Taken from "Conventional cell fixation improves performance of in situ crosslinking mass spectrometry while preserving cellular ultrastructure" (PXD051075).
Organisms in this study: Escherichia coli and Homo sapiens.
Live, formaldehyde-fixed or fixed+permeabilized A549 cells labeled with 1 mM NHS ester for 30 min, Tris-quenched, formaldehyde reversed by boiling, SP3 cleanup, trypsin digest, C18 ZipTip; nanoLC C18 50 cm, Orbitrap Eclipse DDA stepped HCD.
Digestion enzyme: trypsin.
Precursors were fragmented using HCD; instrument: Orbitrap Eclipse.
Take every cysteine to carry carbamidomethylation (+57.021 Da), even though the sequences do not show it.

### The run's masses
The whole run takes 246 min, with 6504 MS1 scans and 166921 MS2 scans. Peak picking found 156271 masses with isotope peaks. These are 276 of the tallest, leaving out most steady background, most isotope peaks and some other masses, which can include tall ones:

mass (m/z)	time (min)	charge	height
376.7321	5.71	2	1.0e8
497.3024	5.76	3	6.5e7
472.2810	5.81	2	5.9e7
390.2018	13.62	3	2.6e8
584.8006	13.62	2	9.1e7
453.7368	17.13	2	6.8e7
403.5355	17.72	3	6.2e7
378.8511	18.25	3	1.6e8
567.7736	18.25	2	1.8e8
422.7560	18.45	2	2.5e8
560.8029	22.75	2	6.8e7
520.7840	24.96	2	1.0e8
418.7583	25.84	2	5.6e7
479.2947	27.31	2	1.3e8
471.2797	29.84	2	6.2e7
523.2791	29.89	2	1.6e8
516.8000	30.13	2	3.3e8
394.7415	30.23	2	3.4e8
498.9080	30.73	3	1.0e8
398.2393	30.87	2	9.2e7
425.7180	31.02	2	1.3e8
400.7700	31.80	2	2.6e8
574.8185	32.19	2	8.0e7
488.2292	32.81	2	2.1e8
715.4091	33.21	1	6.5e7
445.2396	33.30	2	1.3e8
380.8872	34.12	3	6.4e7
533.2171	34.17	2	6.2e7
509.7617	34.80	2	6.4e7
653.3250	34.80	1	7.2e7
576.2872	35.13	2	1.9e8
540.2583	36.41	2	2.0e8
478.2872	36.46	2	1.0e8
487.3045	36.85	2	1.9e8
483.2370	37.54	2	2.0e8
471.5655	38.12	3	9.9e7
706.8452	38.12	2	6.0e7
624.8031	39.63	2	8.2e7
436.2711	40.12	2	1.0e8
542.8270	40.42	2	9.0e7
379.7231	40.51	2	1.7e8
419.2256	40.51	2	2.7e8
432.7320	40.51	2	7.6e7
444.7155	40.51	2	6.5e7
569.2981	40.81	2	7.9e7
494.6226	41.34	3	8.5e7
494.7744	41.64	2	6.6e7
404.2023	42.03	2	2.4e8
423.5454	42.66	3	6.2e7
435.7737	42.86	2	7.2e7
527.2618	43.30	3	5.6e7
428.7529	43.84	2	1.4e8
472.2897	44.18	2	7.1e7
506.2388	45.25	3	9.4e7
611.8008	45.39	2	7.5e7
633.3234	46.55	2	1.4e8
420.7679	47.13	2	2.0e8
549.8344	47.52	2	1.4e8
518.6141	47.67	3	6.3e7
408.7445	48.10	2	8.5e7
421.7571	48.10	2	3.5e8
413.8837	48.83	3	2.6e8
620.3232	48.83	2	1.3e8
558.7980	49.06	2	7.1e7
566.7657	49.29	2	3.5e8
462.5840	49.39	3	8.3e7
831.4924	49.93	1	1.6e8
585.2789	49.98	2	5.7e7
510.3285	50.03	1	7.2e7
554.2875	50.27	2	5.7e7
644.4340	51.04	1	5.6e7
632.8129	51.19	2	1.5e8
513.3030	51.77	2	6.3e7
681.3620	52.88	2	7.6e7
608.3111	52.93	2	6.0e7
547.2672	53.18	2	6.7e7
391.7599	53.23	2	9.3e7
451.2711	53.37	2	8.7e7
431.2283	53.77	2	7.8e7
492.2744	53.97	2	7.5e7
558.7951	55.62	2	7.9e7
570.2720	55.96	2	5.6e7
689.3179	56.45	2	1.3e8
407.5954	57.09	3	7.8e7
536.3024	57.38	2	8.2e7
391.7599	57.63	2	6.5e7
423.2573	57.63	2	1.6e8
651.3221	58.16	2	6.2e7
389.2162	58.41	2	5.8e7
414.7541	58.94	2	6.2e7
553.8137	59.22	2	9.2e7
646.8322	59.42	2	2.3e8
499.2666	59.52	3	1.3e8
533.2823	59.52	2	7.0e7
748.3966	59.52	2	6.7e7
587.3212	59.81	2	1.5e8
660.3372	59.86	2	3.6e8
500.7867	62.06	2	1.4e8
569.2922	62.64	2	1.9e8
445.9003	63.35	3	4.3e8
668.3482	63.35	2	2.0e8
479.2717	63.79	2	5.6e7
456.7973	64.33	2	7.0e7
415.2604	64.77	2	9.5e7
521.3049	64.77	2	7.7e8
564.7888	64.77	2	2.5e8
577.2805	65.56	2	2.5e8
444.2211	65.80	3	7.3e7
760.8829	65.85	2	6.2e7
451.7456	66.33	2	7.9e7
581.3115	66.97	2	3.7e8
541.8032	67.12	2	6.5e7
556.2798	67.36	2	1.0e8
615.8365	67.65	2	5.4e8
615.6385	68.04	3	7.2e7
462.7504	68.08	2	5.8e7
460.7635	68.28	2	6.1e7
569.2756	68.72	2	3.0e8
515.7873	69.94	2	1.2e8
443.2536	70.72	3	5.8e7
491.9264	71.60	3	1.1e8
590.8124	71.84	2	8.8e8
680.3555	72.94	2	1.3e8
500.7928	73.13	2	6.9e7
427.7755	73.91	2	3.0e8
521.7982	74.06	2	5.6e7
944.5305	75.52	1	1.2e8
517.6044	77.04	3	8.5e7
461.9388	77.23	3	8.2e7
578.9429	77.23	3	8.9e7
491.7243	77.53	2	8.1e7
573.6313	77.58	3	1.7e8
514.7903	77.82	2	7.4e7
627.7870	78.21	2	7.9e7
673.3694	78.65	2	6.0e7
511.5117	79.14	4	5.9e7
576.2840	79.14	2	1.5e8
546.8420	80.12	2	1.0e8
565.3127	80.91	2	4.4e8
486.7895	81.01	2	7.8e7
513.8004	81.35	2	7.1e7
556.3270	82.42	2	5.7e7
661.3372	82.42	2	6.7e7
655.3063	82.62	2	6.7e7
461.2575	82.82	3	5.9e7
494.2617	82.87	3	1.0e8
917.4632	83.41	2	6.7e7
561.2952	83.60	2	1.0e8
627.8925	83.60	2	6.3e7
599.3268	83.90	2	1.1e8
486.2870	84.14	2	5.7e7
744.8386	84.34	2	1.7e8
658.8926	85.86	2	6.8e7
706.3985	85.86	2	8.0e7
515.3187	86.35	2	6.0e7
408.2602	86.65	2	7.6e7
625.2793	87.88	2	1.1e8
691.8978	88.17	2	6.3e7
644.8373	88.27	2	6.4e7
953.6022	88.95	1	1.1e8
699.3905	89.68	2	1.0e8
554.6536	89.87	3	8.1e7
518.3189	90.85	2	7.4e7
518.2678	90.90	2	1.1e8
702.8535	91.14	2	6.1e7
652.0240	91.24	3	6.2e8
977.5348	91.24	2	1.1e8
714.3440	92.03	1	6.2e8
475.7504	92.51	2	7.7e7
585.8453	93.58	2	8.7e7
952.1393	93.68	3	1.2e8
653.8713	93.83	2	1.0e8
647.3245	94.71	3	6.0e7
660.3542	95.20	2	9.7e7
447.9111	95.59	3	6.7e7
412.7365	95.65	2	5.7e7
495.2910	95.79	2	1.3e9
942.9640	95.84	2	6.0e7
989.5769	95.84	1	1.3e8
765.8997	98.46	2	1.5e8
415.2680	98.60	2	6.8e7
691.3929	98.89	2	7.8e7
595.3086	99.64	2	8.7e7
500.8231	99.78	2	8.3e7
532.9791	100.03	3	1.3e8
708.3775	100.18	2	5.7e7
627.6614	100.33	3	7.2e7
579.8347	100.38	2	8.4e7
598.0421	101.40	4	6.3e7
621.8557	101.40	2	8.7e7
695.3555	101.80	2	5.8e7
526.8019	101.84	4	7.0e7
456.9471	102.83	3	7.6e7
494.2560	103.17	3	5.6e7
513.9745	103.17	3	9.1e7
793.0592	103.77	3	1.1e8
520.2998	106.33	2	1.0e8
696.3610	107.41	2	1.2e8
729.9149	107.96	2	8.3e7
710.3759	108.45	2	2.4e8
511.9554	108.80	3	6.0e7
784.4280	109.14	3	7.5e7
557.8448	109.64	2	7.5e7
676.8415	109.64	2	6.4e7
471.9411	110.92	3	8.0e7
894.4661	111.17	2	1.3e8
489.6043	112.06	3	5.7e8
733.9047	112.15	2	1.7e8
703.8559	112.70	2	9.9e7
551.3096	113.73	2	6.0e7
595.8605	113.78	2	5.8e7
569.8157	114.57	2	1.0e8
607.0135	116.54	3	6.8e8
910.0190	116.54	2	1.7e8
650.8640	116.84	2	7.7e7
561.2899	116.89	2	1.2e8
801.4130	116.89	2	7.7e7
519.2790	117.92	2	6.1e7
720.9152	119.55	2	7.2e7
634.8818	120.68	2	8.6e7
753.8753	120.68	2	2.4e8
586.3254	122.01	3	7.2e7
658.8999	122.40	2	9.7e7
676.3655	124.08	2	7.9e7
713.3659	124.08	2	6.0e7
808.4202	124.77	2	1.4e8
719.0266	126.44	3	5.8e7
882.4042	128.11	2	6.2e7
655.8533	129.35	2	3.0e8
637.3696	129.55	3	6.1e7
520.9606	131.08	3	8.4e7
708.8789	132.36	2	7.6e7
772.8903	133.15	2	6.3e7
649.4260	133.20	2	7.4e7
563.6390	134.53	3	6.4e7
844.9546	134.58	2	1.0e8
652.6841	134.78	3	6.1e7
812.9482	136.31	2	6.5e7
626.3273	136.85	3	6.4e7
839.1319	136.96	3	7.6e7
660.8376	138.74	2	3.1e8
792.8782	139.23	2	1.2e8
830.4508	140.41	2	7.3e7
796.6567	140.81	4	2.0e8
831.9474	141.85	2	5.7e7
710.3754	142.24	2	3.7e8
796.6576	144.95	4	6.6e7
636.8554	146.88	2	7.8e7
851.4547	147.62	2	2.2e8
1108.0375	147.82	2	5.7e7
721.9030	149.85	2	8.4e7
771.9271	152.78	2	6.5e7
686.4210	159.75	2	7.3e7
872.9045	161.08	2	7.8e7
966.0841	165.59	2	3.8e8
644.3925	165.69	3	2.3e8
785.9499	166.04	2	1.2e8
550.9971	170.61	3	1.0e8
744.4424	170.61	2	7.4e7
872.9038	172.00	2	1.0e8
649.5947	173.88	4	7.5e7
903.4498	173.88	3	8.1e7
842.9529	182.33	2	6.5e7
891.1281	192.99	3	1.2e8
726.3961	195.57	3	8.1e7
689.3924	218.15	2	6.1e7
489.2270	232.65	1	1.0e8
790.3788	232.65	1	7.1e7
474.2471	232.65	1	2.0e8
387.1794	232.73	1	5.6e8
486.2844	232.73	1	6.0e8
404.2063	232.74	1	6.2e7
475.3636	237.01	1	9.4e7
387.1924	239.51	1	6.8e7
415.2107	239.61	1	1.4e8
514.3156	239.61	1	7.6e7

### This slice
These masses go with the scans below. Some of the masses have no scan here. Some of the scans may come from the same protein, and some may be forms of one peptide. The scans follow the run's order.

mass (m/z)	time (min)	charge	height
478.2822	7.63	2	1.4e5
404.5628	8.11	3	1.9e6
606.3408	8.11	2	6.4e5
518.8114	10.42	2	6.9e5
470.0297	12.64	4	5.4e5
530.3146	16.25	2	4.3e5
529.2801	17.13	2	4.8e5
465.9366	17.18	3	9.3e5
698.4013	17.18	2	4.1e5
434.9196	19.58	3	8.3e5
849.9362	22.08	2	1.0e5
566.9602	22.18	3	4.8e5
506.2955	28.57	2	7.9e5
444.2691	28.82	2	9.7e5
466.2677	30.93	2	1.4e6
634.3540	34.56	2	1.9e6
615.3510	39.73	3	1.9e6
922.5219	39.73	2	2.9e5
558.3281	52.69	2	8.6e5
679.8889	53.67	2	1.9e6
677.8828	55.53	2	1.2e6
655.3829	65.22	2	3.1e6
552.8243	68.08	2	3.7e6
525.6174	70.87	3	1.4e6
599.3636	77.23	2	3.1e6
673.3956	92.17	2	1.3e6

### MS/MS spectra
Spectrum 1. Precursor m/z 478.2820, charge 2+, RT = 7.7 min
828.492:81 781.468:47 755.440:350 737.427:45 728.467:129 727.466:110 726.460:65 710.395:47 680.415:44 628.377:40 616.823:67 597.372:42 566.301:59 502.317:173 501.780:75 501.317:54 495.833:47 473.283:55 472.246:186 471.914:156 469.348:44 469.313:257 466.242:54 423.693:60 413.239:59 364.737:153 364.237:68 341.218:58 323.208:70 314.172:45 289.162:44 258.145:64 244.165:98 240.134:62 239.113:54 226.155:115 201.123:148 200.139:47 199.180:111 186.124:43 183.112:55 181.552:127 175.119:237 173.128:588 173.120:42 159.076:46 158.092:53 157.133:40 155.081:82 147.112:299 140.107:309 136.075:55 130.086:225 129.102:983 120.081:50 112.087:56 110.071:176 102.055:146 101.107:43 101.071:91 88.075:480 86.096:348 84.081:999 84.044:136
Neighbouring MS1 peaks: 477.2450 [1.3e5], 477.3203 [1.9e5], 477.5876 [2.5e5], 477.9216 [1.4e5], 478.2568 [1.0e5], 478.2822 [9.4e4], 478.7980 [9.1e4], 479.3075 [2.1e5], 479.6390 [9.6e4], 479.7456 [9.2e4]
Explained peaks: {"immonium K-NH3": 84.081, "y1-H2O": 129.102, "a2": 173.128, "y7": 755.440, "immonium L/I": 86.096, "y1": 147.112, "y4": 469.313, "y1-NH3": 130.086, "b2": 201.123, "immonium Q-NH3": 84.044, "immonium Q": 101.071, "int PPK": 323.208, "b3": 258.145, "b3-H2O": 240.134, "b2-H2O": 183.112, "y7-H2O": 737.427, "y6-H2O": 680.415, "immonium K": 101.107, "y5": 597.372}
Ranked matches:
  SLGTQPPKK (firm)

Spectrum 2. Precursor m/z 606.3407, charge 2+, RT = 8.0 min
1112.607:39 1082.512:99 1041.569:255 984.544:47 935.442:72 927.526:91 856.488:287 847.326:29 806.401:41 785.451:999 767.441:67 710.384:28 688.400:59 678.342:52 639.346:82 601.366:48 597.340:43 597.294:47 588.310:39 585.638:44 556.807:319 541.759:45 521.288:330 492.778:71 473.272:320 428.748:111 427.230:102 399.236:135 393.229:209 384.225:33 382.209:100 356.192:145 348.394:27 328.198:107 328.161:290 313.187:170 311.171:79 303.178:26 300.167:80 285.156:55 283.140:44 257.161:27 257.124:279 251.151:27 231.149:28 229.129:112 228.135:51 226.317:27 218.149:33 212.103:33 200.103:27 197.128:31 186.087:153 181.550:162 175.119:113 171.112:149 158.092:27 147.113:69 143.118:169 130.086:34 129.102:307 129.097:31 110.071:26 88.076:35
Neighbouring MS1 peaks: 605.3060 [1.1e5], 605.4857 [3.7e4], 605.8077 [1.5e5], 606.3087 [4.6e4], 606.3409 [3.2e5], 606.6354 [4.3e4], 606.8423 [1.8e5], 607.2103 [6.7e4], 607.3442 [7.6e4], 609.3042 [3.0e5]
Explained peaks: {"y8": 785.451, "y12(2+)": 521.288, "y5": 473.272, "y13(2+)": 556.807, "y1-H2O": 129.102, "y9": 856.488, "int AGGA": 257.124, "y12": 1041.569, "y8(2+)": 393.229, "int PSK": 313.187, "a2": 143.118, "int AGG": 186.087, "b2": 171.112, "b5": 356.192, "a6": 399.236, "y9(2+)": 428.748, "a5": 328.198, "b6": 427.230, "y10": 927.526, "y11(2+)": 492.778, "y1": 147.113, "y8-H2O": 767.441, "y7": 688.400, "b4": 285.156, "b3": 228.135, "y6": 601.366, "y11": 984.544, "precursor-H2O(2+)": 597.340, "y13": 1112.607, "y1-NH3": 130.086, "y2": 218.149, "y8-H2O(2+)": 384.225, "a4": 257.161, "int GAA": 200.103}
Ranked matches:
  VAGGAAPSKPASAK (firm)

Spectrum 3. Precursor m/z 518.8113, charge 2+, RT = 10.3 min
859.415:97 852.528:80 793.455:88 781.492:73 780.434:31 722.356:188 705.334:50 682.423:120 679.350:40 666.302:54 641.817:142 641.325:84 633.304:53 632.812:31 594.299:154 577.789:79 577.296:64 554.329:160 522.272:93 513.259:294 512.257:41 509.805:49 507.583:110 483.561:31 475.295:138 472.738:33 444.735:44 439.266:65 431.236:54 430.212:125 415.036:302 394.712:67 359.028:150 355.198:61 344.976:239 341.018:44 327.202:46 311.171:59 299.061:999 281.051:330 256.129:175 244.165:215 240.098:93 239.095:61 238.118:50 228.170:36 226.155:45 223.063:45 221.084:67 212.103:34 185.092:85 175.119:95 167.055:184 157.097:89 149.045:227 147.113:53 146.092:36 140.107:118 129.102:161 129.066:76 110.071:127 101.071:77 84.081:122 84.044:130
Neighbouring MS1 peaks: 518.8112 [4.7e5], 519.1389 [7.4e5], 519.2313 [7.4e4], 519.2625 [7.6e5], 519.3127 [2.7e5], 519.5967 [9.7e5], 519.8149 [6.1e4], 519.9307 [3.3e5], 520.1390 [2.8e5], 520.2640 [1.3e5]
Explained peaks: {"y2": 244.165, "b3": 256.129, "y1-H2O": 129.102, "y6": 554.329, "y10(2+)": 475.295, "immonium K-NH3": 84.081, "y7": 682.423, "a2": 157.097, "b9": 793.455, "b2": 185.092, "y9": 852.528, "y8": 781.492, "b4": 355.198, "y1": 147.113, "b3-H2O": 238.118, "precursor-H2O(2+)": 509.805, "a4": 327.202, "y2-H2O": 226.155}
Ranked matches:
  SPAVKPAAAPK (firm)

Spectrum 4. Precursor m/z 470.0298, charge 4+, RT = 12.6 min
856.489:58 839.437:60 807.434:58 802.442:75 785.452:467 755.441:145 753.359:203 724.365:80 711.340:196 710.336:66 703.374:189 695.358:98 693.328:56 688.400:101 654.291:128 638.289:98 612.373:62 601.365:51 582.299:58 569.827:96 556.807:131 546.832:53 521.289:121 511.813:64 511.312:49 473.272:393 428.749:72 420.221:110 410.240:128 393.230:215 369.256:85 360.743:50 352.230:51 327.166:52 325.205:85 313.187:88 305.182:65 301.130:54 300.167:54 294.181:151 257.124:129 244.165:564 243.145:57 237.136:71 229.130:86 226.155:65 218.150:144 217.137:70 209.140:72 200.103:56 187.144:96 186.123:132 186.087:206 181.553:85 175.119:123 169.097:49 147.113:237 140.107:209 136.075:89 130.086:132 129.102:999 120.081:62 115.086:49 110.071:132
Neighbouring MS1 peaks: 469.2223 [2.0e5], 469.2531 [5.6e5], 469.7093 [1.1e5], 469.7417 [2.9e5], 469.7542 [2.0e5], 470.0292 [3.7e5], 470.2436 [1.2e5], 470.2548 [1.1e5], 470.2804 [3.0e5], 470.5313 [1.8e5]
Compared with scan 2, this peptide measures about 665.42 Da heavier. The peaks in common include scan 2's y6, y7, y8, y8(2+), y9, y9(2+), y12(2+) and y13(2+).
Explained peaks: {"y1-H2O": 129.102, "y8": 785.452, "y5": 473.272, "y1": 147.113, "y8(2+)": 393.230, "int AGG": 186.087, "y2": 218.150, "y1-NH3": 130.086, "y13(2+)": 556.807, "int AGGA": 257.124, "int PSKP": 410.240, "y12(2+)": 521.289, "y7": 688.400, "int PSK": 313.187, "b5-NH3(2+)": 325.205, "y9(2+)": 428.749, "y5(2+)": 237.136, "y3": 305.182, "y9": 856.489, "int GAA": 200.103, "b11(2+)": 546.832, "int AAPS": 327.166, "y6": 601.365, "b10(2+)": 511.312}
Ranked matches:
  K(+56.03)KPQKVAGGAAPSKPASAK (tentative)
  KKPQK(+56.03)VAGGAAPSKPASAK (speculative)
  KK(+56.03)PQKVAGGAAPSKPASAK (speculative)
These differ only in where the modification sits.

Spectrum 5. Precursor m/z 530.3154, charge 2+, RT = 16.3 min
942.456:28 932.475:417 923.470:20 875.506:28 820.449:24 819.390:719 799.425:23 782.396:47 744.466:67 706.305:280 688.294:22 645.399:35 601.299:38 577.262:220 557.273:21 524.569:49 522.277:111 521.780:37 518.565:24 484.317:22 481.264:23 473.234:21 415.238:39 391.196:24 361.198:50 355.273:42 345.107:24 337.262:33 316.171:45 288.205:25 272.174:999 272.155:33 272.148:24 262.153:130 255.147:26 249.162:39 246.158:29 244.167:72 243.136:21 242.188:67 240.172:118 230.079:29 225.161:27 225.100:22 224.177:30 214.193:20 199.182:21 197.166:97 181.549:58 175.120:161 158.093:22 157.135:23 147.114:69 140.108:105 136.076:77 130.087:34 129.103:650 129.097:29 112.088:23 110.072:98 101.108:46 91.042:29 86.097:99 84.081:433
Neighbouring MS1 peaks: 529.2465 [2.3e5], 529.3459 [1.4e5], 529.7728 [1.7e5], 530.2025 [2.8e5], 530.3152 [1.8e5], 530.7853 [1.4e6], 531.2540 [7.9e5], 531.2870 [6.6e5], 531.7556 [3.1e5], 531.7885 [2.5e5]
Explained peaks: {"y1-H2O": 129.103, "immonium K-NH3": 84.081, "y2": 244.167, "y1": 147.114, "y7": 744.466, "immonium K": 101.108, "b2": 316.171, "b3": 415.238, "y6": 645.399, "y1-NH3": 130.087, "y8": 875.506, "a1": 157.135}
Ranked matches:
  K(+56.03)MVATTKPK (tentative)

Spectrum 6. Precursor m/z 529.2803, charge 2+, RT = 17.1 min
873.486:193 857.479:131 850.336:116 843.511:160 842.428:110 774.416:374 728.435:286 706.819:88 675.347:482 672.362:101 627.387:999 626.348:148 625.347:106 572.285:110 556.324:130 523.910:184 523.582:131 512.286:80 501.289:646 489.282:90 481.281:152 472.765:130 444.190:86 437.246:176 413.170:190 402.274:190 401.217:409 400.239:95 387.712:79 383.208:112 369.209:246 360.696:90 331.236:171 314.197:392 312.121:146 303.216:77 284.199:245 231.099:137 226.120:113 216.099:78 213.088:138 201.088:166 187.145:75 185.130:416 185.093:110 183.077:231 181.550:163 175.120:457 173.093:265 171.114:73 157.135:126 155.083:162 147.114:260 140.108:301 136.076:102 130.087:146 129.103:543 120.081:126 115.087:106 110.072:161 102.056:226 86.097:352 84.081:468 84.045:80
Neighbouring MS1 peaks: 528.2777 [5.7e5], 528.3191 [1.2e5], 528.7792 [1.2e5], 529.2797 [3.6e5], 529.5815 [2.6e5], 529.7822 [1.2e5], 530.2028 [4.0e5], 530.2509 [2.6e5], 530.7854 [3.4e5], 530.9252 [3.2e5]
Explained peaks: {"y5": 627.387, "y1-H2O": 129.103, "immonium K-NH3": 84.081, "y5(2+)": 314.197, "y6": 728.435, "a2": 173.093, "y1": 147.114, "b2-H2O": 183.077, "a1": 102.056, "y3": 402.274, "b4-H2O": 413.170, "y2": 331.236, "b2": 201.088, "int PQAK(+56.03)": 481.281, "b3-H2O": 312.121, "y1-NH3": 130.087, "y7": 857.479, "immonium E-H2O": 84.045}
Ranked matches:
  EAETPQAK(+56.03)K (good)

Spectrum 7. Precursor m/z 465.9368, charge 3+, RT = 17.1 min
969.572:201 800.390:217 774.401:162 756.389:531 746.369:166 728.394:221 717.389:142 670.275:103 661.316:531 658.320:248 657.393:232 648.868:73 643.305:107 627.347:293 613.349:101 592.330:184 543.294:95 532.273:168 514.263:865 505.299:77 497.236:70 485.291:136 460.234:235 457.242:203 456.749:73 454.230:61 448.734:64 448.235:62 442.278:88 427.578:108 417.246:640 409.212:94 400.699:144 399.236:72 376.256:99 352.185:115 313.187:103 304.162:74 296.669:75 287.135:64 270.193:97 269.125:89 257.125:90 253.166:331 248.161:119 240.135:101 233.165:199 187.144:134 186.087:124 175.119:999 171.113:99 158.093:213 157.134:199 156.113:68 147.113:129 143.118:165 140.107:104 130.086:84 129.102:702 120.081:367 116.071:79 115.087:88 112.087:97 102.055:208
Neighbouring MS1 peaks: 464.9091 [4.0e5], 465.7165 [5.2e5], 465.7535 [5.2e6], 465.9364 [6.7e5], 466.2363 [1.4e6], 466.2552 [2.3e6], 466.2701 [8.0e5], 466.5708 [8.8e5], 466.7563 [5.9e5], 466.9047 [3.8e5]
Explained peaks: {"y1-H2O": 129.102, "y6": 657.393, "y9": 969.572, "a2": 143.118, "y9(2+)": 485.291, "y1": 147.113, "y13(2+)": 613.349, "b2": 171.113, "y1-NH3": 130.086, "y14(2+)": 648.868}
Ranked matches:
  VAGGAAPSKPASAK(+56.03)K (speculative)

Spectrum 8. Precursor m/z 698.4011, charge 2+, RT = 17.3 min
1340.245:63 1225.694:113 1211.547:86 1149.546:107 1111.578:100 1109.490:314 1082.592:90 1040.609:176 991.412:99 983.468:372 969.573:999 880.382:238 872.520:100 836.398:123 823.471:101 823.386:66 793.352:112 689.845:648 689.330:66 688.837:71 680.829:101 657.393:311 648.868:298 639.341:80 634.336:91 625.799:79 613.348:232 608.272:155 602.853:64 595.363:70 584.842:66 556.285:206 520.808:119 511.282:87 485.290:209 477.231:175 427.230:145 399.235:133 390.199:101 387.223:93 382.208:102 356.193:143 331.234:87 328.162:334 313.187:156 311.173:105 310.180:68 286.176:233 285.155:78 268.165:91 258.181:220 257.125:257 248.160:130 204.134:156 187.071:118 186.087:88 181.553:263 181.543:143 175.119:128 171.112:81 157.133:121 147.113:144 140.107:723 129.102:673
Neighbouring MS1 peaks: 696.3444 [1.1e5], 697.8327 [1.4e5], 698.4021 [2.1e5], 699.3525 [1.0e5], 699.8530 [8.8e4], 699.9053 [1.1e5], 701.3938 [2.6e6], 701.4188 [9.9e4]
Relative to scan 2, the neutral mass is about 184.12 Da heavier. Shared peaks include that scan's b2, b4, b5, b6 and y1. Shifted by that mass, divided by the ion's charge: that scan's y5 to 657.393 (y6 here), y7 to 872.520 (y8 here), y8 to 969.573 (y9 here), y8(2+) to 485.290 (y9(2+) here), y9 to 1040.609 (y10 here).
Explained peaks: {"y9": 969.573, "y1-H2O": 129.102, "y6": 657.393, "y14(2+)": 648.868, "int AGGA": 257.125, "y13(2+)": 613.348, "y9(2+)": 485.290, "y10": 1040.609, "int PSK": 313.187, "b6": 427.230, "y1": 147.113, "b5": 356.193, "a6": 399.235, "y10(2+)": 520.808, "y13": 1225.694, "y8": 872.520, "int AGG": 186.087, "y2": 331.234, "b2": 171.112, "b4": 285.155, "y12(2+)": 584.842}
Ranked matches:
  VAGGAAPSKPASAK(+56.03)K (good)

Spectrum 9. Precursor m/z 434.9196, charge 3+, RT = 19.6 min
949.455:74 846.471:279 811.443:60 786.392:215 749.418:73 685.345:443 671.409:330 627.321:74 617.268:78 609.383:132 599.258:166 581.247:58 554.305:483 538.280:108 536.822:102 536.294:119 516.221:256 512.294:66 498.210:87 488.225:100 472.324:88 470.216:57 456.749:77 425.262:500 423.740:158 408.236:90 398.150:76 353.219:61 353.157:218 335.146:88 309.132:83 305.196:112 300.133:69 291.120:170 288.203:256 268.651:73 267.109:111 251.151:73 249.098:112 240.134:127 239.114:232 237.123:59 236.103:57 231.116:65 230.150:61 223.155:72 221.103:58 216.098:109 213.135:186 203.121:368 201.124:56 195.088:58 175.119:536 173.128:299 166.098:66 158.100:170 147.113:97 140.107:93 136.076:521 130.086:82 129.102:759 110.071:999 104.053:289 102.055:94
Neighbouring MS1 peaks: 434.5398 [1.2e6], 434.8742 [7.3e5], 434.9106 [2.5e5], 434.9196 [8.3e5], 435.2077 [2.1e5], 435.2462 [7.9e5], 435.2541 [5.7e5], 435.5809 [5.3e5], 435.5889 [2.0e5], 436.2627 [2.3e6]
Explained peaks: {"y1-H2O": 129.102, "a2": 203.121, "y6": 671.409, "immonium M": 104.053, "y10(2+)": 536.822, "y1": 147.113, "y1-NH3": 130.086, "b2": 231.116, "y2-NH3": 201.124}
Ranked matches:
  MVATTKPK(+56.03)ATAK (speculative)

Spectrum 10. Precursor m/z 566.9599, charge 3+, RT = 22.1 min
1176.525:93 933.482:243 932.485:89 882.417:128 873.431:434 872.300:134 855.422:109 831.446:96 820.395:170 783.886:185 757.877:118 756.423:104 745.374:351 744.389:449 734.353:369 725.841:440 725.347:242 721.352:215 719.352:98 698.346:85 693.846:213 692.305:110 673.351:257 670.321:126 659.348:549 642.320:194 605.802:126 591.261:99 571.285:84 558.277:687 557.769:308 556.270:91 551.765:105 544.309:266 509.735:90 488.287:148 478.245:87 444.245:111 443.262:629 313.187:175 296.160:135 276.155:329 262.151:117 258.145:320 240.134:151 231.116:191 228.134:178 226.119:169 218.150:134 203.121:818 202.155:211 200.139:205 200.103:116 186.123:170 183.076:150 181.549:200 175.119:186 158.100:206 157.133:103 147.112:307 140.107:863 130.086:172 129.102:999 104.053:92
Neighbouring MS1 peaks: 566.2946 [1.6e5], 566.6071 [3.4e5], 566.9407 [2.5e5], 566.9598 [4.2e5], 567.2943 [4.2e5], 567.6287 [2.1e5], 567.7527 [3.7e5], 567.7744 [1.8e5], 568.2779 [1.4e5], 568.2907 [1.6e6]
Explained peaks: {"y1-H2O": 129.102, "y4": 443.262, "y7": 744.389, "y8": 873.431, "y1": 147.112, "y5": 544.309, "y6": 673.351, "y13(2+)": 693.846, "y2-H2O": 200.139, "b2": 313.187, "y1-NH3": 130.086, "b2-NH3": 296.160, "y2": 218.150, "y14(2+)": 757.877, "y8-H2O": 855.422, "a1": 157.133, "b4": 556.270, "b8(2+)": 478.245, "b6": 698.346}
Ranked matches:
  K(+56.03)QNEAAKEAETPQAK (good)
  (+56.03)-KQNEAAKEAETPQAK (speculative)
These differ only in where the modification sits.

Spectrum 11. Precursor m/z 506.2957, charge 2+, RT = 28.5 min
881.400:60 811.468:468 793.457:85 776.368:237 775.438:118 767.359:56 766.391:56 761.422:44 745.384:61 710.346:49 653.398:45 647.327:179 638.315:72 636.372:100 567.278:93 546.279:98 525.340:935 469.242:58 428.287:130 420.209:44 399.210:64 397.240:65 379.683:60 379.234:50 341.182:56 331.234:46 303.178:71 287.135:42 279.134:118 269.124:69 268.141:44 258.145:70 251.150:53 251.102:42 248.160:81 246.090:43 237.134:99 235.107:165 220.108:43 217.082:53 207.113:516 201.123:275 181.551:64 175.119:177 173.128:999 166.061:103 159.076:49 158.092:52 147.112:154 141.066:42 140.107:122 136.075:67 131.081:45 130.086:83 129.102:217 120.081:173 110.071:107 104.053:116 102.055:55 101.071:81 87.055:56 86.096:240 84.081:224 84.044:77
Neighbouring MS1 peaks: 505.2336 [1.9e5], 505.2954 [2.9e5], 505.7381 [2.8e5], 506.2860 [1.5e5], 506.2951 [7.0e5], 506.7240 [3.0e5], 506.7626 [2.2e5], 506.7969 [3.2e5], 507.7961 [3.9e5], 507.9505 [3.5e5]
Compared with scan 1, the neutral mass is about 56.03 Da heavier. The peaks in common include scan 1's b2, b3 and y1. Shifted by that mass: scan 1's y4 to 525.340, y5 to 653.398, y7 to 811.468.
Explained peaks: {"a2": 173.128, "y4": 525.340, "y7": 811.468, "b2": 201.123, "immonium L/I": 86.096, "immonium K-NH3": 84.081, "y1-H2O": 129.102, "y1": 147.112, "y3": 428.287, "y5-NH3": 636.372, "b6-NH3": 567.278, "y7-H2O": 793.457, "y1-NH3": 130.086, "immonium Q": 101.071, "immonium Q-NH3": 84.044, "b3": 258.145, "int GTQ-H2O": 269.124, "b5-H2O": 469.242, "b4-H2O": 341.182, "int PPK(+56.03)": 379.234, "int GT": 159.076, "y2": 331.234, "y5": 653.398, "int GT-CO": 131.081, "int GT-H2O": 141.066, "int GTQ": 287.135}
Ranked matches:
  SLGTQPPK(+56.03)K (good)

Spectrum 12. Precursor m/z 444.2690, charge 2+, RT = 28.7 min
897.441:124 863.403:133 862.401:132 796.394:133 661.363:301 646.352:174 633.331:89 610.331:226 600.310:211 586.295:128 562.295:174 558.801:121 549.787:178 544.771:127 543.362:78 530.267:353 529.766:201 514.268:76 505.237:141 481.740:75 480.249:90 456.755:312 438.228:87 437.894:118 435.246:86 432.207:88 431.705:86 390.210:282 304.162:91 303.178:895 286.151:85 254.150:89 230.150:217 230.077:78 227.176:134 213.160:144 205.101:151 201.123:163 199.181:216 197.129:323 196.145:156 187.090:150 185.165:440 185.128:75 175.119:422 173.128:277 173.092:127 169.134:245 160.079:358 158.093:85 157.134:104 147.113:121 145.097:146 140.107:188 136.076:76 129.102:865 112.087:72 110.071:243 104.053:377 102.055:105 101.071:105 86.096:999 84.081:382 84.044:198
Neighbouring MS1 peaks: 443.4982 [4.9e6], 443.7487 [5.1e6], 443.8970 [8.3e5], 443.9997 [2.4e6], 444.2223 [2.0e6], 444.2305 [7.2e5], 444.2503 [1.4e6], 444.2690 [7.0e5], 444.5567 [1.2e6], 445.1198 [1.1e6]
Explained peaks: -
Ranked matches: no peptide assigned

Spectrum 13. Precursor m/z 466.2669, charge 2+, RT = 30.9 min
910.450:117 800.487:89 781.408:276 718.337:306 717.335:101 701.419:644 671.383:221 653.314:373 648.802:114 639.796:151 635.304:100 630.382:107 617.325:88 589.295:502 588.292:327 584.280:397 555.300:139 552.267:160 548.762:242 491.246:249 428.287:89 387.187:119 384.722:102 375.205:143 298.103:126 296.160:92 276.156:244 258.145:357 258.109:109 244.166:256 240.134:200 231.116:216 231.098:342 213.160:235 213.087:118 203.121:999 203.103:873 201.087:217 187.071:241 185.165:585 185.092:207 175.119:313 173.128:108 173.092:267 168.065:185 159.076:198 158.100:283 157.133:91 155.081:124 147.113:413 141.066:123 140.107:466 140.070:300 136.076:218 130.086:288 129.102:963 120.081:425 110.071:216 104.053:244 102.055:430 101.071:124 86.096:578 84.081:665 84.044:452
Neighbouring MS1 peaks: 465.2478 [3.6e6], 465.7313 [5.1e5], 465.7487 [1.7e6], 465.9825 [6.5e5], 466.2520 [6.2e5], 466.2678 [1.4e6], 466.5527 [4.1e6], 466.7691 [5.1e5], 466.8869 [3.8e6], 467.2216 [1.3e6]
Explained peaks: {"a2": 203.121, "y1-H2O": 129.102, "immonium K-NH3": 84.081, "y6": 701.419, "y1": 147.113, "y1-NH3": 130.086, "y2": 244.166, "immonium M": 104.053, "b2": 231.116, "y5": 630.382, "y7": 800.487, "y3": 428.287}
Ranked matches:
  MVATTK(+56.03)PK (fair)

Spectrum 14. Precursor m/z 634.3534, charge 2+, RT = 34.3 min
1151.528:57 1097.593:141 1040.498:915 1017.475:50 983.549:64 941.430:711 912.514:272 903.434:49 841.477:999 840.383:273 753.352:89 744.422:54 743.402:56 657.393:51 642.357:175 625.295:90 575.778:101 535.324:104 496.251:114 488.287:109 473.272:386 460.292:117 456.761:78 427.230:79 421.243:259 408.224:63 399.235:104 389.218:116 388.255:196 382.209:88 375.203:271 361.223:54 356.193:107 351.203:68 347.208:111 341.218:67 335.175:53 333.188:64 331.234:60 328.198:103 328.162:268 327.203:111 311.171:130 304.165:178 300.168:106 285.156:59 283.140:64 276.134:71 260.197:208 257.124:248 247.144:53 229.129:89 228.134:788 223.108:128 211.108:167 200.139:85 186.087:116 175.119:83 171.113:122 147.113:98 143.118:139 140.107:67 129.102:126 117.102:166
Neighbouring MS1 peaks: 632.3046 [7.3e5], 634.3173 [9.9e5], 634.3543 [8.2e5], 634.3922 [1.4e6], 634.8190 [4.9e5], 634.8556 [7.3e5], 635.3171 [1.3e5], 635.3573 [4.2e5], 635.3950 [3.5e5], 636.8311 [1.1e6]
Against scan 2, the neutral mass is about 56.03 Da heavier. Recurring here: that scan's b2, b3, b4, b5, b6, y1 and y5. Moved by the same mass, divided by the ion's charge: scan 2's y6 to 657.393, y7 to 744.422, y8 to 841.477, y8(2+) to 421.243, y9 to 912.514.
Explained peaks: {"y8": 841.477, "b3": 228.134, "y5": 473.272, "y9": 912.514, "y8(2+)": 421.243, "int AGGA": 257.124, "y12": 1097.593, "a2": 143.118, "y1-H2O": 129.102, "b2": 171.113, "int AGG": 186.087, "b9-H2O(2+)": 389.218, "b5": 356.193, "a6": 399.235, "a5": 328.198, "y1": 147.113, "a3": 200.139, "b6": 427.230, "y9(2+)": 456.761, "y10": 983.549, "b4": 285.156, "y7": 744.422, "y6": 657.393}
Ranked matches:
  VAGGAAPSK(+56.03)PASAK (good)

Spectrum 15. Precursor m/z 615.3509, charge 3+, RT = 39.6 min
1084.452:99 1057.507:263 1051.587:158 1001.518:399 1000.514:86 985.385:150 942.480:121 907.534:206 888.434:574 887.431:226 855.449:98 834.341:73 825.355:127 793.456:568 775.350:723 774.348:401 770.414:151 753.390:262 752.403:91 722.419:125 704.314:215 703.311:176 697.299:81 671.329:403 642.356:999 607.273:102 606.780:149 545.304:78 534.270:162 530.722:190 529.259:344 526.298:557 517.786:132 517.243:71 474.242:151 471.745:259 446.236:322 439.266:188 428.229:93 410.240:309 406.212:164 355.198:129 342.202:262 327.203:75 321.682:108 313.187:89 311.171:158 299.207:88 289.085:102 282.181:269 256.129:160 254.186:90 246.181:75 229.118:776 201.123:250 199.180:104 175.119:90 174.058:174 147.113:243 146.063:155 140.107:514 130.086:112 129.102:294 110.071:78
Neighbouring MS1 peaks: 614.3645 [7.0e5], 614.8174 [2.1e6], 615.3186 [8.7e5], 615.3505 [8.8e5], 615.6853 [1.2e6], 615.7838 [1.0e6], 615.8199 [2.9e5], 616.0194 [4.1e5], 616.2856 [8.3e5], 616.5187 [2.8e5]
Compared with scan 3, the neutral mass is about 807.42 Da heavier. Shared peaks include that scan's b3, b4, b9 and y1. Moved by the same mass: scan 3's y2 to 1051.587 (y10 here).
Explained peaks: {"y7": 642.356, "b9": 793.456, "y10(2+)": 526.298, "y5": 446.236, "int PK(+56.03)Q": 410.240, "y1-H2O": 129.102, "y8-NH3": 753.390, "y1": 147.113, "b3": 256.129, "int PAAA": 311.171, "y10": 1051.587, "y8": 770.414, "y10-NH3(2+)": 517.786, "b4": 355.198, "b8": 722.419, "y1-NH3": 130.086, "y7(2+)": 321.682, "int AVK": 299.207, "y6": 545.304, "a4": 327.203}
Ranked matches:
  SPAVKPAAAPK(+56.03)QPVGGGQK (good)

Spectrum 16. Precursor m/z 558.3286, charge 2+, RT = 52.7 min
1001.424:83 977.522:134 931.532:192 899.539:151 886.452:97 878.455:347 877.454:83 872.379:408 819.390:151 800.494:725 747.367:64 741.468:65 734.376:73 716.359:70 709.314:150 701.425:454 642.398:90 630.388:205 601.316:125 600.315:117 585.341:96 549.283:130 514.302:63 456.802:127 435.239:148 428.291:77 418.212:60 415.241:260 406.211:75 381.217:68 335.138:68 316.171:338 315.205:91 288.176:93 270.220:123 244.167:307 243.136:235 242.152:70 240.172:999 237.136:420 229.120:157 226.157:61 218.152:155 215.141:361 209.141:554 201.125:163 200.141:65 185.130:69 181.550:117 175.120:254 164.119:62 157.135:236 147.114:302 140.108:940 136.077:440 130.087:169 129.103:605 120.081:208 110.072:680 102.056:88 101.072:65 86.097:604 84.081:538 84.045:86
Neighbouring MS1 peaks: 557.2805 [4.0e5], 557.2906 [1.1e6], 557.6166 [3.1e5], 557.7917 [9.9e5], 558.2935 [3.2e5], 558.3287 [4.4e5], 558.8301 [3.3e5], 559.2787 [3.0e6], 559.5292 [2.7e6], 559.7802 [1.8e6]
Explained peaks: {"y7": 800.494, "y1-H2O": 129.103, "immonium K-NH3": 84.081, "y6": 701.425, "b2": 316.171, "y2": 244.167, "y1": 147.114, "b3": 415.241, "a1": 157.135, "y5": 630.388, "y8": 931.532, "y1-NH3": 130.087, "a2": 288.176, "y3": 428.291, "y2-H2O": 226.157}
Ranked matches:
  K(+56.03)MVATTK(+56.03)PK (good)

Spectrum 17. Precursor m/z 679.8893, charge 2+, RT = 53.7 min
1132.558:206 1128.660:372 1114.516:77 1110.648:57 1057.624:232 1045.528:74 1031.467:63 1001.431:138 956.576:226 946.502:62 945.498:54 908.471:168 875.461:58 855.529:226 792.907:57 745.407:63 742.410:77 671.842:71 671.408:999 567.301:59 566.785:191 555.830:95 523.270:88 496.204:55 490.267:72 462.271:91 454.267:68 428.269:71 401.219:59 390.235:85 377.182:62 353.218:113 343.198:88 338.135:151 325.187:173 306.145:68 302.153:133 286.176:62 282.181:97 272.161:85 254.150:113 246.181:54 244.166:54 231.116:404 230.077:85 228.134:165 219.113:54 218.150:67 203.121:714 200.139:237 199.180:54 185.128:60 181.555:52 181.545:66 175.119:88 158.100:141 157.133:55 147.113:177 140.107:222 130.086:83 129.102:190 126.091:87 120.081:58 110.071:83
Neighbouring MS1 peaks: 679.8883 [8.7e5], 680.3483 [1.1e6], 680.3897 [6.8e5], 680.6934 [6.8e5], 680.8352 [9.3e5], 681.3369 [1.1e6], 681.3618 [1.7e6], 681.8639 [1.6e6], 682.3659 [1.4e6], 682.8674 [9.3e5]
Explained peaks: {"y6": 671.408, "a2": 203.121, "b2": 231.116, "y10": 1128.660, "y2-H2O": 200.139, "y9": 1057.624, "y7": 855.529, "y8": 956.576, "y1-H2O": 129.102, "y1": 147.113, "b3": 302.153, "int VAT-H2O": 254.150, "int PK(+56.03)A": 353.218, "int K(+56.03)P": 282.181, "y10-H2O(2+)": 555.830, "y4": 390.235, "int VAT": 272.161, "y1-NH3": 130.086, "y7(2+)": 428.269, "int PK(+56.03)AT": 454.267, "y2": 218.150, "int TK(+56.03)": 286.176, "y10-H2O": 1110.648}
Ranked matches:
  MVATTK(+56.03)PK(+56.03)ATAK (good)

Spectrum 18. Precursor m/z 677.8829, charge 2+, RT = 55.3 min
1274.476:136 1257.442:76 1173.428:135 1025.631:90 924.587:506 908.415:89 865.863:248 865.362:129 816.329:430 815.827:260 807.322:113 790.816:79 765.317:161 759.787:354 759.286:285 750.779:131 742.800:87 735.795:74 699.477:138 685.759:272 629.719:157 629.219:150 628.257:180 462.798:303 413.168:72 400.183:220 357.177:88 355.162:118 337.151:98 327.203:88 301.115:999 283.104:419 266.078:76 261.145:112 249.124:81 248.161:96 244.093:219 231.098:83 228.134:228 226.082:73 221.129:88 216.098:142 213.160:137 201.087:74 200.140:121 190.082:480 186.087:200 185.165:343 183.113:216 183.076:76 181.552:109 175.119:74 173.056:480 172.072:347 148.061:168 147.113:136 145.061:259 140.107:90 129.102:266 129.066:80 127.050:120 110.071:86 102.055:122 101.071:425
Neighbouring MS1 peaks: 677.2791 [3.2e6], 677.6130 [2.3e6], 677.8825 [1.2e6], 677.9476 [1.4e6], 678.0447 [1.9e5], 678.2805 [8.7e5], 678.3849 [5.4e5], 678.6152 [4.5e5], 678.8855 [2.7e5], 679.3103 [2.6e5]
Explained peaks: {"y7": 924.587, "immonium Q": 101.071, "y7(2+)": 462.798, "y1-H2O": 129.102, "y5": 699.477, "y1": 147.113, "a1": 102.055, "y8": 1025.631, "b2-H2O": 183.076, "b2": 201.087, "b4-H2O": 413.168}
Ranked matches:
  EAETPQAK(+56.03)K(+56.03)IK (tentative)

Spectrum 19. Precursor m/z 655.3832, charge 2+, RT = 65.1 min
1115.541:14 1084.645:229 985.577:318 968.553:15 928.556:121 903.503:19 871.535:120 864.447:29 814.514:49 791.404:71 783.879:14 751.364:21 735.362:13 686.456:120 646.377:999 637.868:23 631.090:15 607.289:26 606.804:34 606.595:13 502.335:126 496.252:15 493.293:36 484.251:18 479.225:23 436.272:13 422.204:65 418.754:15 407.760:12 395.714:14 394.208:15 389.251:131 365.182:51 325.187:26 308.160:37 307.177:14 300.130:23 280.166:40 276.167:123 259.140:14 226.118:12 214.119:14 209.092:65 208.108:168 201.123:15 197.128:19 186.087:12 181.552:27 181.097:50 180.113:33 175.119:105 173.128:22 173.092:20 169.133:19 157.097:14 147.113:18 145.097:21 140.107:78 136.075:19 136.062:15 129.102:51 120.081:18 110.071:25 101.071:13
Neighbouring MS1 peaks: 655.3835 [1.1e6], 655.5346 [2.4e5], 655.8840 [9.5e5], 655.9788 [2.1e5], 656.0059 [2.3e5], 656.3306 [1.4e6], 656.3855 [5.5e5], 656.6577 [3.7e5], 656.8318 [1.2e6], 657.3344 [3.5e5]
Explained peaks: {"precursor-H2O(2+)": 646.377, "y9": 985.577, "y10": 1084.645, "b2-H2O": 208.108, "y3": 389.251, "y4": 502.335, "y2": 276.167, "y8": 928.556, "y7": 871.535, "y5": 686.456, "y1": 175.119, "b8-NH3": 791.404, "b2-NH3": 209.092, "b5-NH3": 422.204, "int VG-CO": 129.102, "b4-NH3": 365.182, "y6": 814.514, "b3-NH3": 308.160, "y9(2+)": 493.293, "b7-NH3": 607.289, "b3": 325.187, "b6-NH3": 479.225, "int GGGQ": 300.130, "int PV-CO": 169.133, "b9-H2O": 903.503, "int PV": 197.128, "b6": 496.252, "y9-NH3": 968.553, "b3-H2O": 307.177, "int VGG": 214.119, "int VG": 157.097, "y2-NH3": 259.140, "b8-H2O(2+)": 395.714, "y7(2+)": 436.272, "a1": 101.071, "int GQ": 186.087, "b2": 226.118, "y6(2+)": 407.760}
Ranked matches:
  QPVGGGQK(+56.03)LLTR (good)

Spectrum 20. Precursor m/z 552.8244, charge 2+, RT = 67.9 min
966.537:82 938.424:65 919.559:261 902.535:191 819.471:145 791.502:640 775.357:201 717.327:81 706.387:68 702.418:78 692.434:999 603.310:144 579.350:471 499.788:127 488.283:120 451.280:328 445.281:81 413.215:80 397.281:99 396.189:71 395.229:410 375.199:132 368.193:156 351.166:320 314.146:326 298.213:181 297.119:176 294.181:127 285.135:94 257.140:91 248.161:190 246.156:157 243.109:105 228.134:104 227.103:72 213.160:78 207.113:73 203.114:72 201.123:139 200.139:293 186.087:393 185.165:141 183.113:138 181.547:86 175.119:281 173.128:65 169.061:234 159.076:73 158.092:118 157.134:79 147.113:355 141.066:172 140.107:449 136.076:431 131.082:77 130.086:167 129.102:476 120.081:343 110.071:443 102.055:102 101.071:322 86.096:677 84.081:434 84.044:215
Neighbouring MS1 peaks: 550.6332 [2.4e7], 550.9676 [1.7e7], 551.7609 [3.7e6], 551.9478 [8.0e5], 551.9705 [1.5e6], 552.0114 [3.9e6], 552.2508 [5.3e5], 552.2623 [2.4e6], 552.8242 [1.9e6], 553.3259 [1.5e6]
Explained peaks: {"y5": 692.434, "immonium L/I": 86.096, "y6": 791.502, "y1-H2O": 129.102, "y4": 579.350, "immonium K-NH3": 84.081, "y3": 395.229, "b2": 186.087, "y1": 147.113, "immonium F": 120.081, "y7-H2O(2+)": 451.280, "b3": 314.146, "immonium Q": 101.071, "int QV-CO": 200.139, "y7": 919.559, "b2-NH3": 169.061, "immonium Q-NH3": 84.044, "y7-NH3": 902.535, "y2": 248.161, "int LK(+56.03)": 298.213, "b3-NH3": 297.119, "y1-NH3": 130.086, "int VL-CO": 185.165, "a2": 158.092, "int NQ": 243.109, "int QV": 228.134, "int VLK(+56.03)": 397.281, "int LK(+56.03)F": 445.281, "b4": 413.215, "int VL": 213.160, "b4-NH3": 396.189}
Ranked matches:
  ANQVLK(+56.03)FTK (good)

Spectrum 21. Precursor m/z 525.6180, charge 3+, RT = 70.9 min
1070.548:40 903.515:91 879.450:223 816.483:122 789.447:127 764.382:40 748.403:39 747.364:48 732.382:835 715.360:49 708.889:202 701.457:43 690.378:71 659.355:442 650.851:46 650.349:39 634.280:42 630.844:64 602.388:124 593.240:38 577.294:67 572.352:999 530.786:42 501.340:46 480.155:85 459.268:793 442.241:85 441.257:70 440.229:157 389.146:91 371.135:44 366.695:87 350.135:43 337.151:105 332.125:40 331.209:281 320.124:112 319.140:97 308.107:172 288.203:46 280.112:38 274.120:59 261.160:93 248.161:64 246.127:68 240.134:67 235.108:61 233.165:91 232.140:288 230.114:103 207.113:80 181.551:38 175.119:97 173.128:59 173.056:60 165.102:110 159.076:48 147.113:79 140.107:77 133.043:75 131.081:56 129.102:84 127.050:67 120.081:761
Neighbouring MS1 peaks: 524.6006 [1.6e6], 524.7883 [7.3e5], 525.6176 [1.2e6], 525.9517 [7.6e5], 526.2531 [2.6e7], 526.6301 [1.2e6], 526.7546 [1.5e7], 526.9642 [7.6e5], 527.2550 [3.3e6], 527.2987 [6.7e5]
Explained peaks: {"y11(2+)": 659.355, "y12(2+)": 708.889, "y1-H2O": 129.102, "y1": 147.113, "b3-H2O": 240.134, "y10(2+)": 630.844, "y2": 248.161, "a2": 131.081, "b2": 159.076, "y11-H2O(2+) isotope": 650.851, "y8(2+)": 530.786, "y11-H2O(2+)": 650.349}
Ranked matches:
  GTVGSILDRK(+56.03)DETK (speculative)

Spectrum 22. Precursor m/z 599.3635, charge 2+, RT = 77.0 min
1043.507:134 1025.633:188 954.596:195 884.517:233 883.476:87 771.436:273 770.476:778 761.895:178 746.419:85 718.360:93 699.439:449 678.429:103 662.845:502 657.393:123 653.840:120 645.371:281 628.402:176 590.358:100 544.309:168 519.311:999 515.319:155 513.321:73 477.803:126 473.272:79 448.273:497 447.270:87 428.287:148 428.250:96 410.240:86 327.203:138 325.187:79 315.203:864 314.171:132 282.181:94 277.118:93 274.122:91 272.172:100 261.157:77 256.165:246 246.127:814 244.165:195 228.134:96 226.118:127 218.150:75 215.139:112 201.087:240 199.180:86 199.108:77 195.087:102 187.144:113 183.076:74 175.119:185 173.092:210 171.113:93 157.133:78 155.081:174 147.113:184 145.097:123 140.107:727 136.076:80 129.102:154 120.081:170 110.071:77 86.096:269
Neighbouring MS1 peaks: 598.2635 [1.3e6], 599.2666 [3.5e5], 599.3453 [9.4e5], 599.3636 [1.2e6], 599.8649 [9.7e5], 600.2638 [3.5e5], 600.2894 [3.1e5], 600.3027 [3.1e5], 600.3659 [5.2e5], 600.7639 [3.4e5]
Explained peaks: {"y3": 315.203, "y8": 770.476, "y7": 699.439, "immonium L/I": 86.096, "int AAL": 256.165, "b2": 173.092, "y9": 954.596, "y10": 1025.633, "y1": 147.113, "y6": 628.402, "b2-H2O": 155.081, "y5": 515.319, "y1-H2O": 129.102, "y4": 428.287, "int AK(+56.03)A": 327.203, "b3-H2O": 226.118, "y9(2+)": 477.803, "a2": 145.097, "precursor-H2O(2+)": 590.358, "b4": 428.250, "int LPA": 282.181, "b4-H2O": 410.240, "y2": 218.150, "y10(2+)": 513.321}
Ranked matches:
  ATAK(+56.03)AALSLPAK (good)

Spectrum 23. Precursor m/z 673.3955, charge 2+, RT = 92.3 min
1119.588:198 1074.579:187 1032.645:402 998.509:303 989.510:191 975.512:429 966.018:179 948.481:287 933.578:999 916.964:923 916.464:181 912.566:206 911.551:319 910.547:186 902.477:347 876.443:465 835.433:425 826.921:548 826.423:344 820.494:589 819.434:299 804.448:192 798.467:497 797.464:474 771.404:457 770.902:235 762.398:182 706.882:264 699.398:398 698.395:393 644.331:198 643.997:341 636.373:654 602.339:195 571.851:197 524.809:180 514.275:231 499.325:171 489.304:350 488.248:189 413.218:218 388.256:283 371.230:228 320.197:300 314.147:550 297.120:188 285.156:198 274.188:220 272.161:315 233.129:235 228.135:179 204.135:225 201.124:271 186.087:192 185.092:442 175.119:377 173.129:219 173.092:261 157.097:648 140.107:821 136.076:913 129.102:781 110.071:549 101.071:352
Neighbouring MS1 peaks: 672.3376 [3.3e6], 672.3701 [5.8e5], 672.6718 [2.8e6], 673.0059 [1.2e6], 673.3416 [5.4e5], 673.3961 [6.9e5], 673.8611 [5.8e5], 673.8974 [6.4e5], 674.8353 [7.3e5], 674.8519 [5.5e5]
Compared with scan 20, this peptide measures about 241.14 Da heavier. The peaks in common include scan 20's b2, b3 and b4. Moved by the same mass: that scan's y1 to 388.256 (y3 here), y2 to 489.304 (y4 here), y3 to 636.373 (y5 here), y4 to 820.494 (y6 here), y5 to 933.578 (y7 here).
Explained peaks: {"y7": 933.578, "y1-H2O": 129.102, "y5": 636.373, "y6": 820.494, "b3": 314.147, "y8": 1032.645, "immonium Q": 101.071, "y4": 489.304, "y3": 388.256, "y3-NH3": 371.230, "y2": 204.135, "b4": 413.218, "y9-H2O(2+)": 571.851, "b2": 186.087, "b3-NH3": 297.120}
Ranked matches:
  ANQVLK(+56.03)FTK(+56.03)GK (good)

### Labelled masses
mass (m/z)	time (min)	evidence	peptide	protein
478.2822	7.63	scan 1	SLGTQPPKK	NOLC1
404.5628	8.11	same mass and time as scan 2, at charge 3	VAGGAAPSKPASAK	NOLC1
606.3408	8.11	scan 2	VAGGAAPSKPASAK	NOLC1
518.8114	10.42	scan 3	SPAVKPAAAPK	NOLC1
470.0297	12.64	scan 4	K(+56.03)KPQKVAGGAAPSKPASAK (site uncertain)	NOLC1
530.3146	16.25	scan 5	K(+56.03)MVATTKPK (only a guess)	NOLC1, if the peptide is right
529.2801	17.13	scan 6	EAETPQAK(+56.03)K	NOLC1
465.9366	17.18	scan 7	VAGGAAPSKPASAK(+56.03)K (only a guess)	NOLC1, if the peptide is right
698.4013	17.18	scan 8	VAGGAAPSKPASAK(+56.03)K	NOLC1
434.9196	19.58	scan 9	MVATTKPK(+56.03)ATAK (only a guess)	NOLC1, if the peptide is right
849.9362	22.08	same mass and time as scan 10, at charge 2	K(+56.03)QNEAAKEAETPQAK (site uncertain)	NOLC1
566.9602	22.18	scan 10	K(+56.03)QNEAAKEAETPQAK (site uncertain)	NOLC1
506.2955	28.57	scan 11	SLGTQPPK(+56.03)K	NOLC1
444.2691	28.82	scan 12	unknown	-
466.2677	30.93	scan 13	MVATTK(+56.03)PK (uncertain)	NOLC1, if the peptide is right
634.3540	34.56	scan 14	VAGGAAPSK(+56.03)PASAK	NOLC1
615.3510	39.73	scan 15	SPAVKPAAAPK(+56.03)QPVGGGQK	NOLC1
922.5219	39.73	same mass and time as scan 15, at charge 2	SPAVKPAAAPK(+56.03)QPVGGGQK	NOLC1
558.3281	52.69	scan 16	K(+56.03)MVATTK(+56.03)PK	NOLC1
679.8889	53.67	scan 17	MVATTK(+56.03)PK(+56.03)ATAK	NOLC1
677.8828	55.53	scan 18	EAETPQAK(+56.03)K(+56.03)IK (only a guess)	NOLC1, if the peptide is right
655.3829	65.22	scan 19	QPVGGGQK(+56.03)LLTR	NOLC1
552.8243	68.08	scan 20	ANQVLK(+56.03)FTK	NOLC1
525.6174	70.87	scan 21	GTVGSILDRK(+56.03)DETK (only a guess)	ABCE1, if the peptide is right
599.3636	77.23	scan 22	ATAK(+56.03)AALSLPAK	NOLC1
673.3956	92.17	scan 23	ANQVLK(+56.03)FTK(+56.03)GK	NOLC1

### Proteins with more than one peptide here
- Scans 1, 2, 3, 4, 6, 8, 10, 11, 14, 15, 16, 17, 19, 20, 22 and 23: 14 peptides of Nucleolar and coiled-body phosphoprotein 1 (NOLC1, Q14978). These scans cover residues 303-311, 397-419, 440-460, 492-511, 587-602 and 658-668 of its 699 residues. Scans 5, 7, 9, 13 and 18 may belong here too.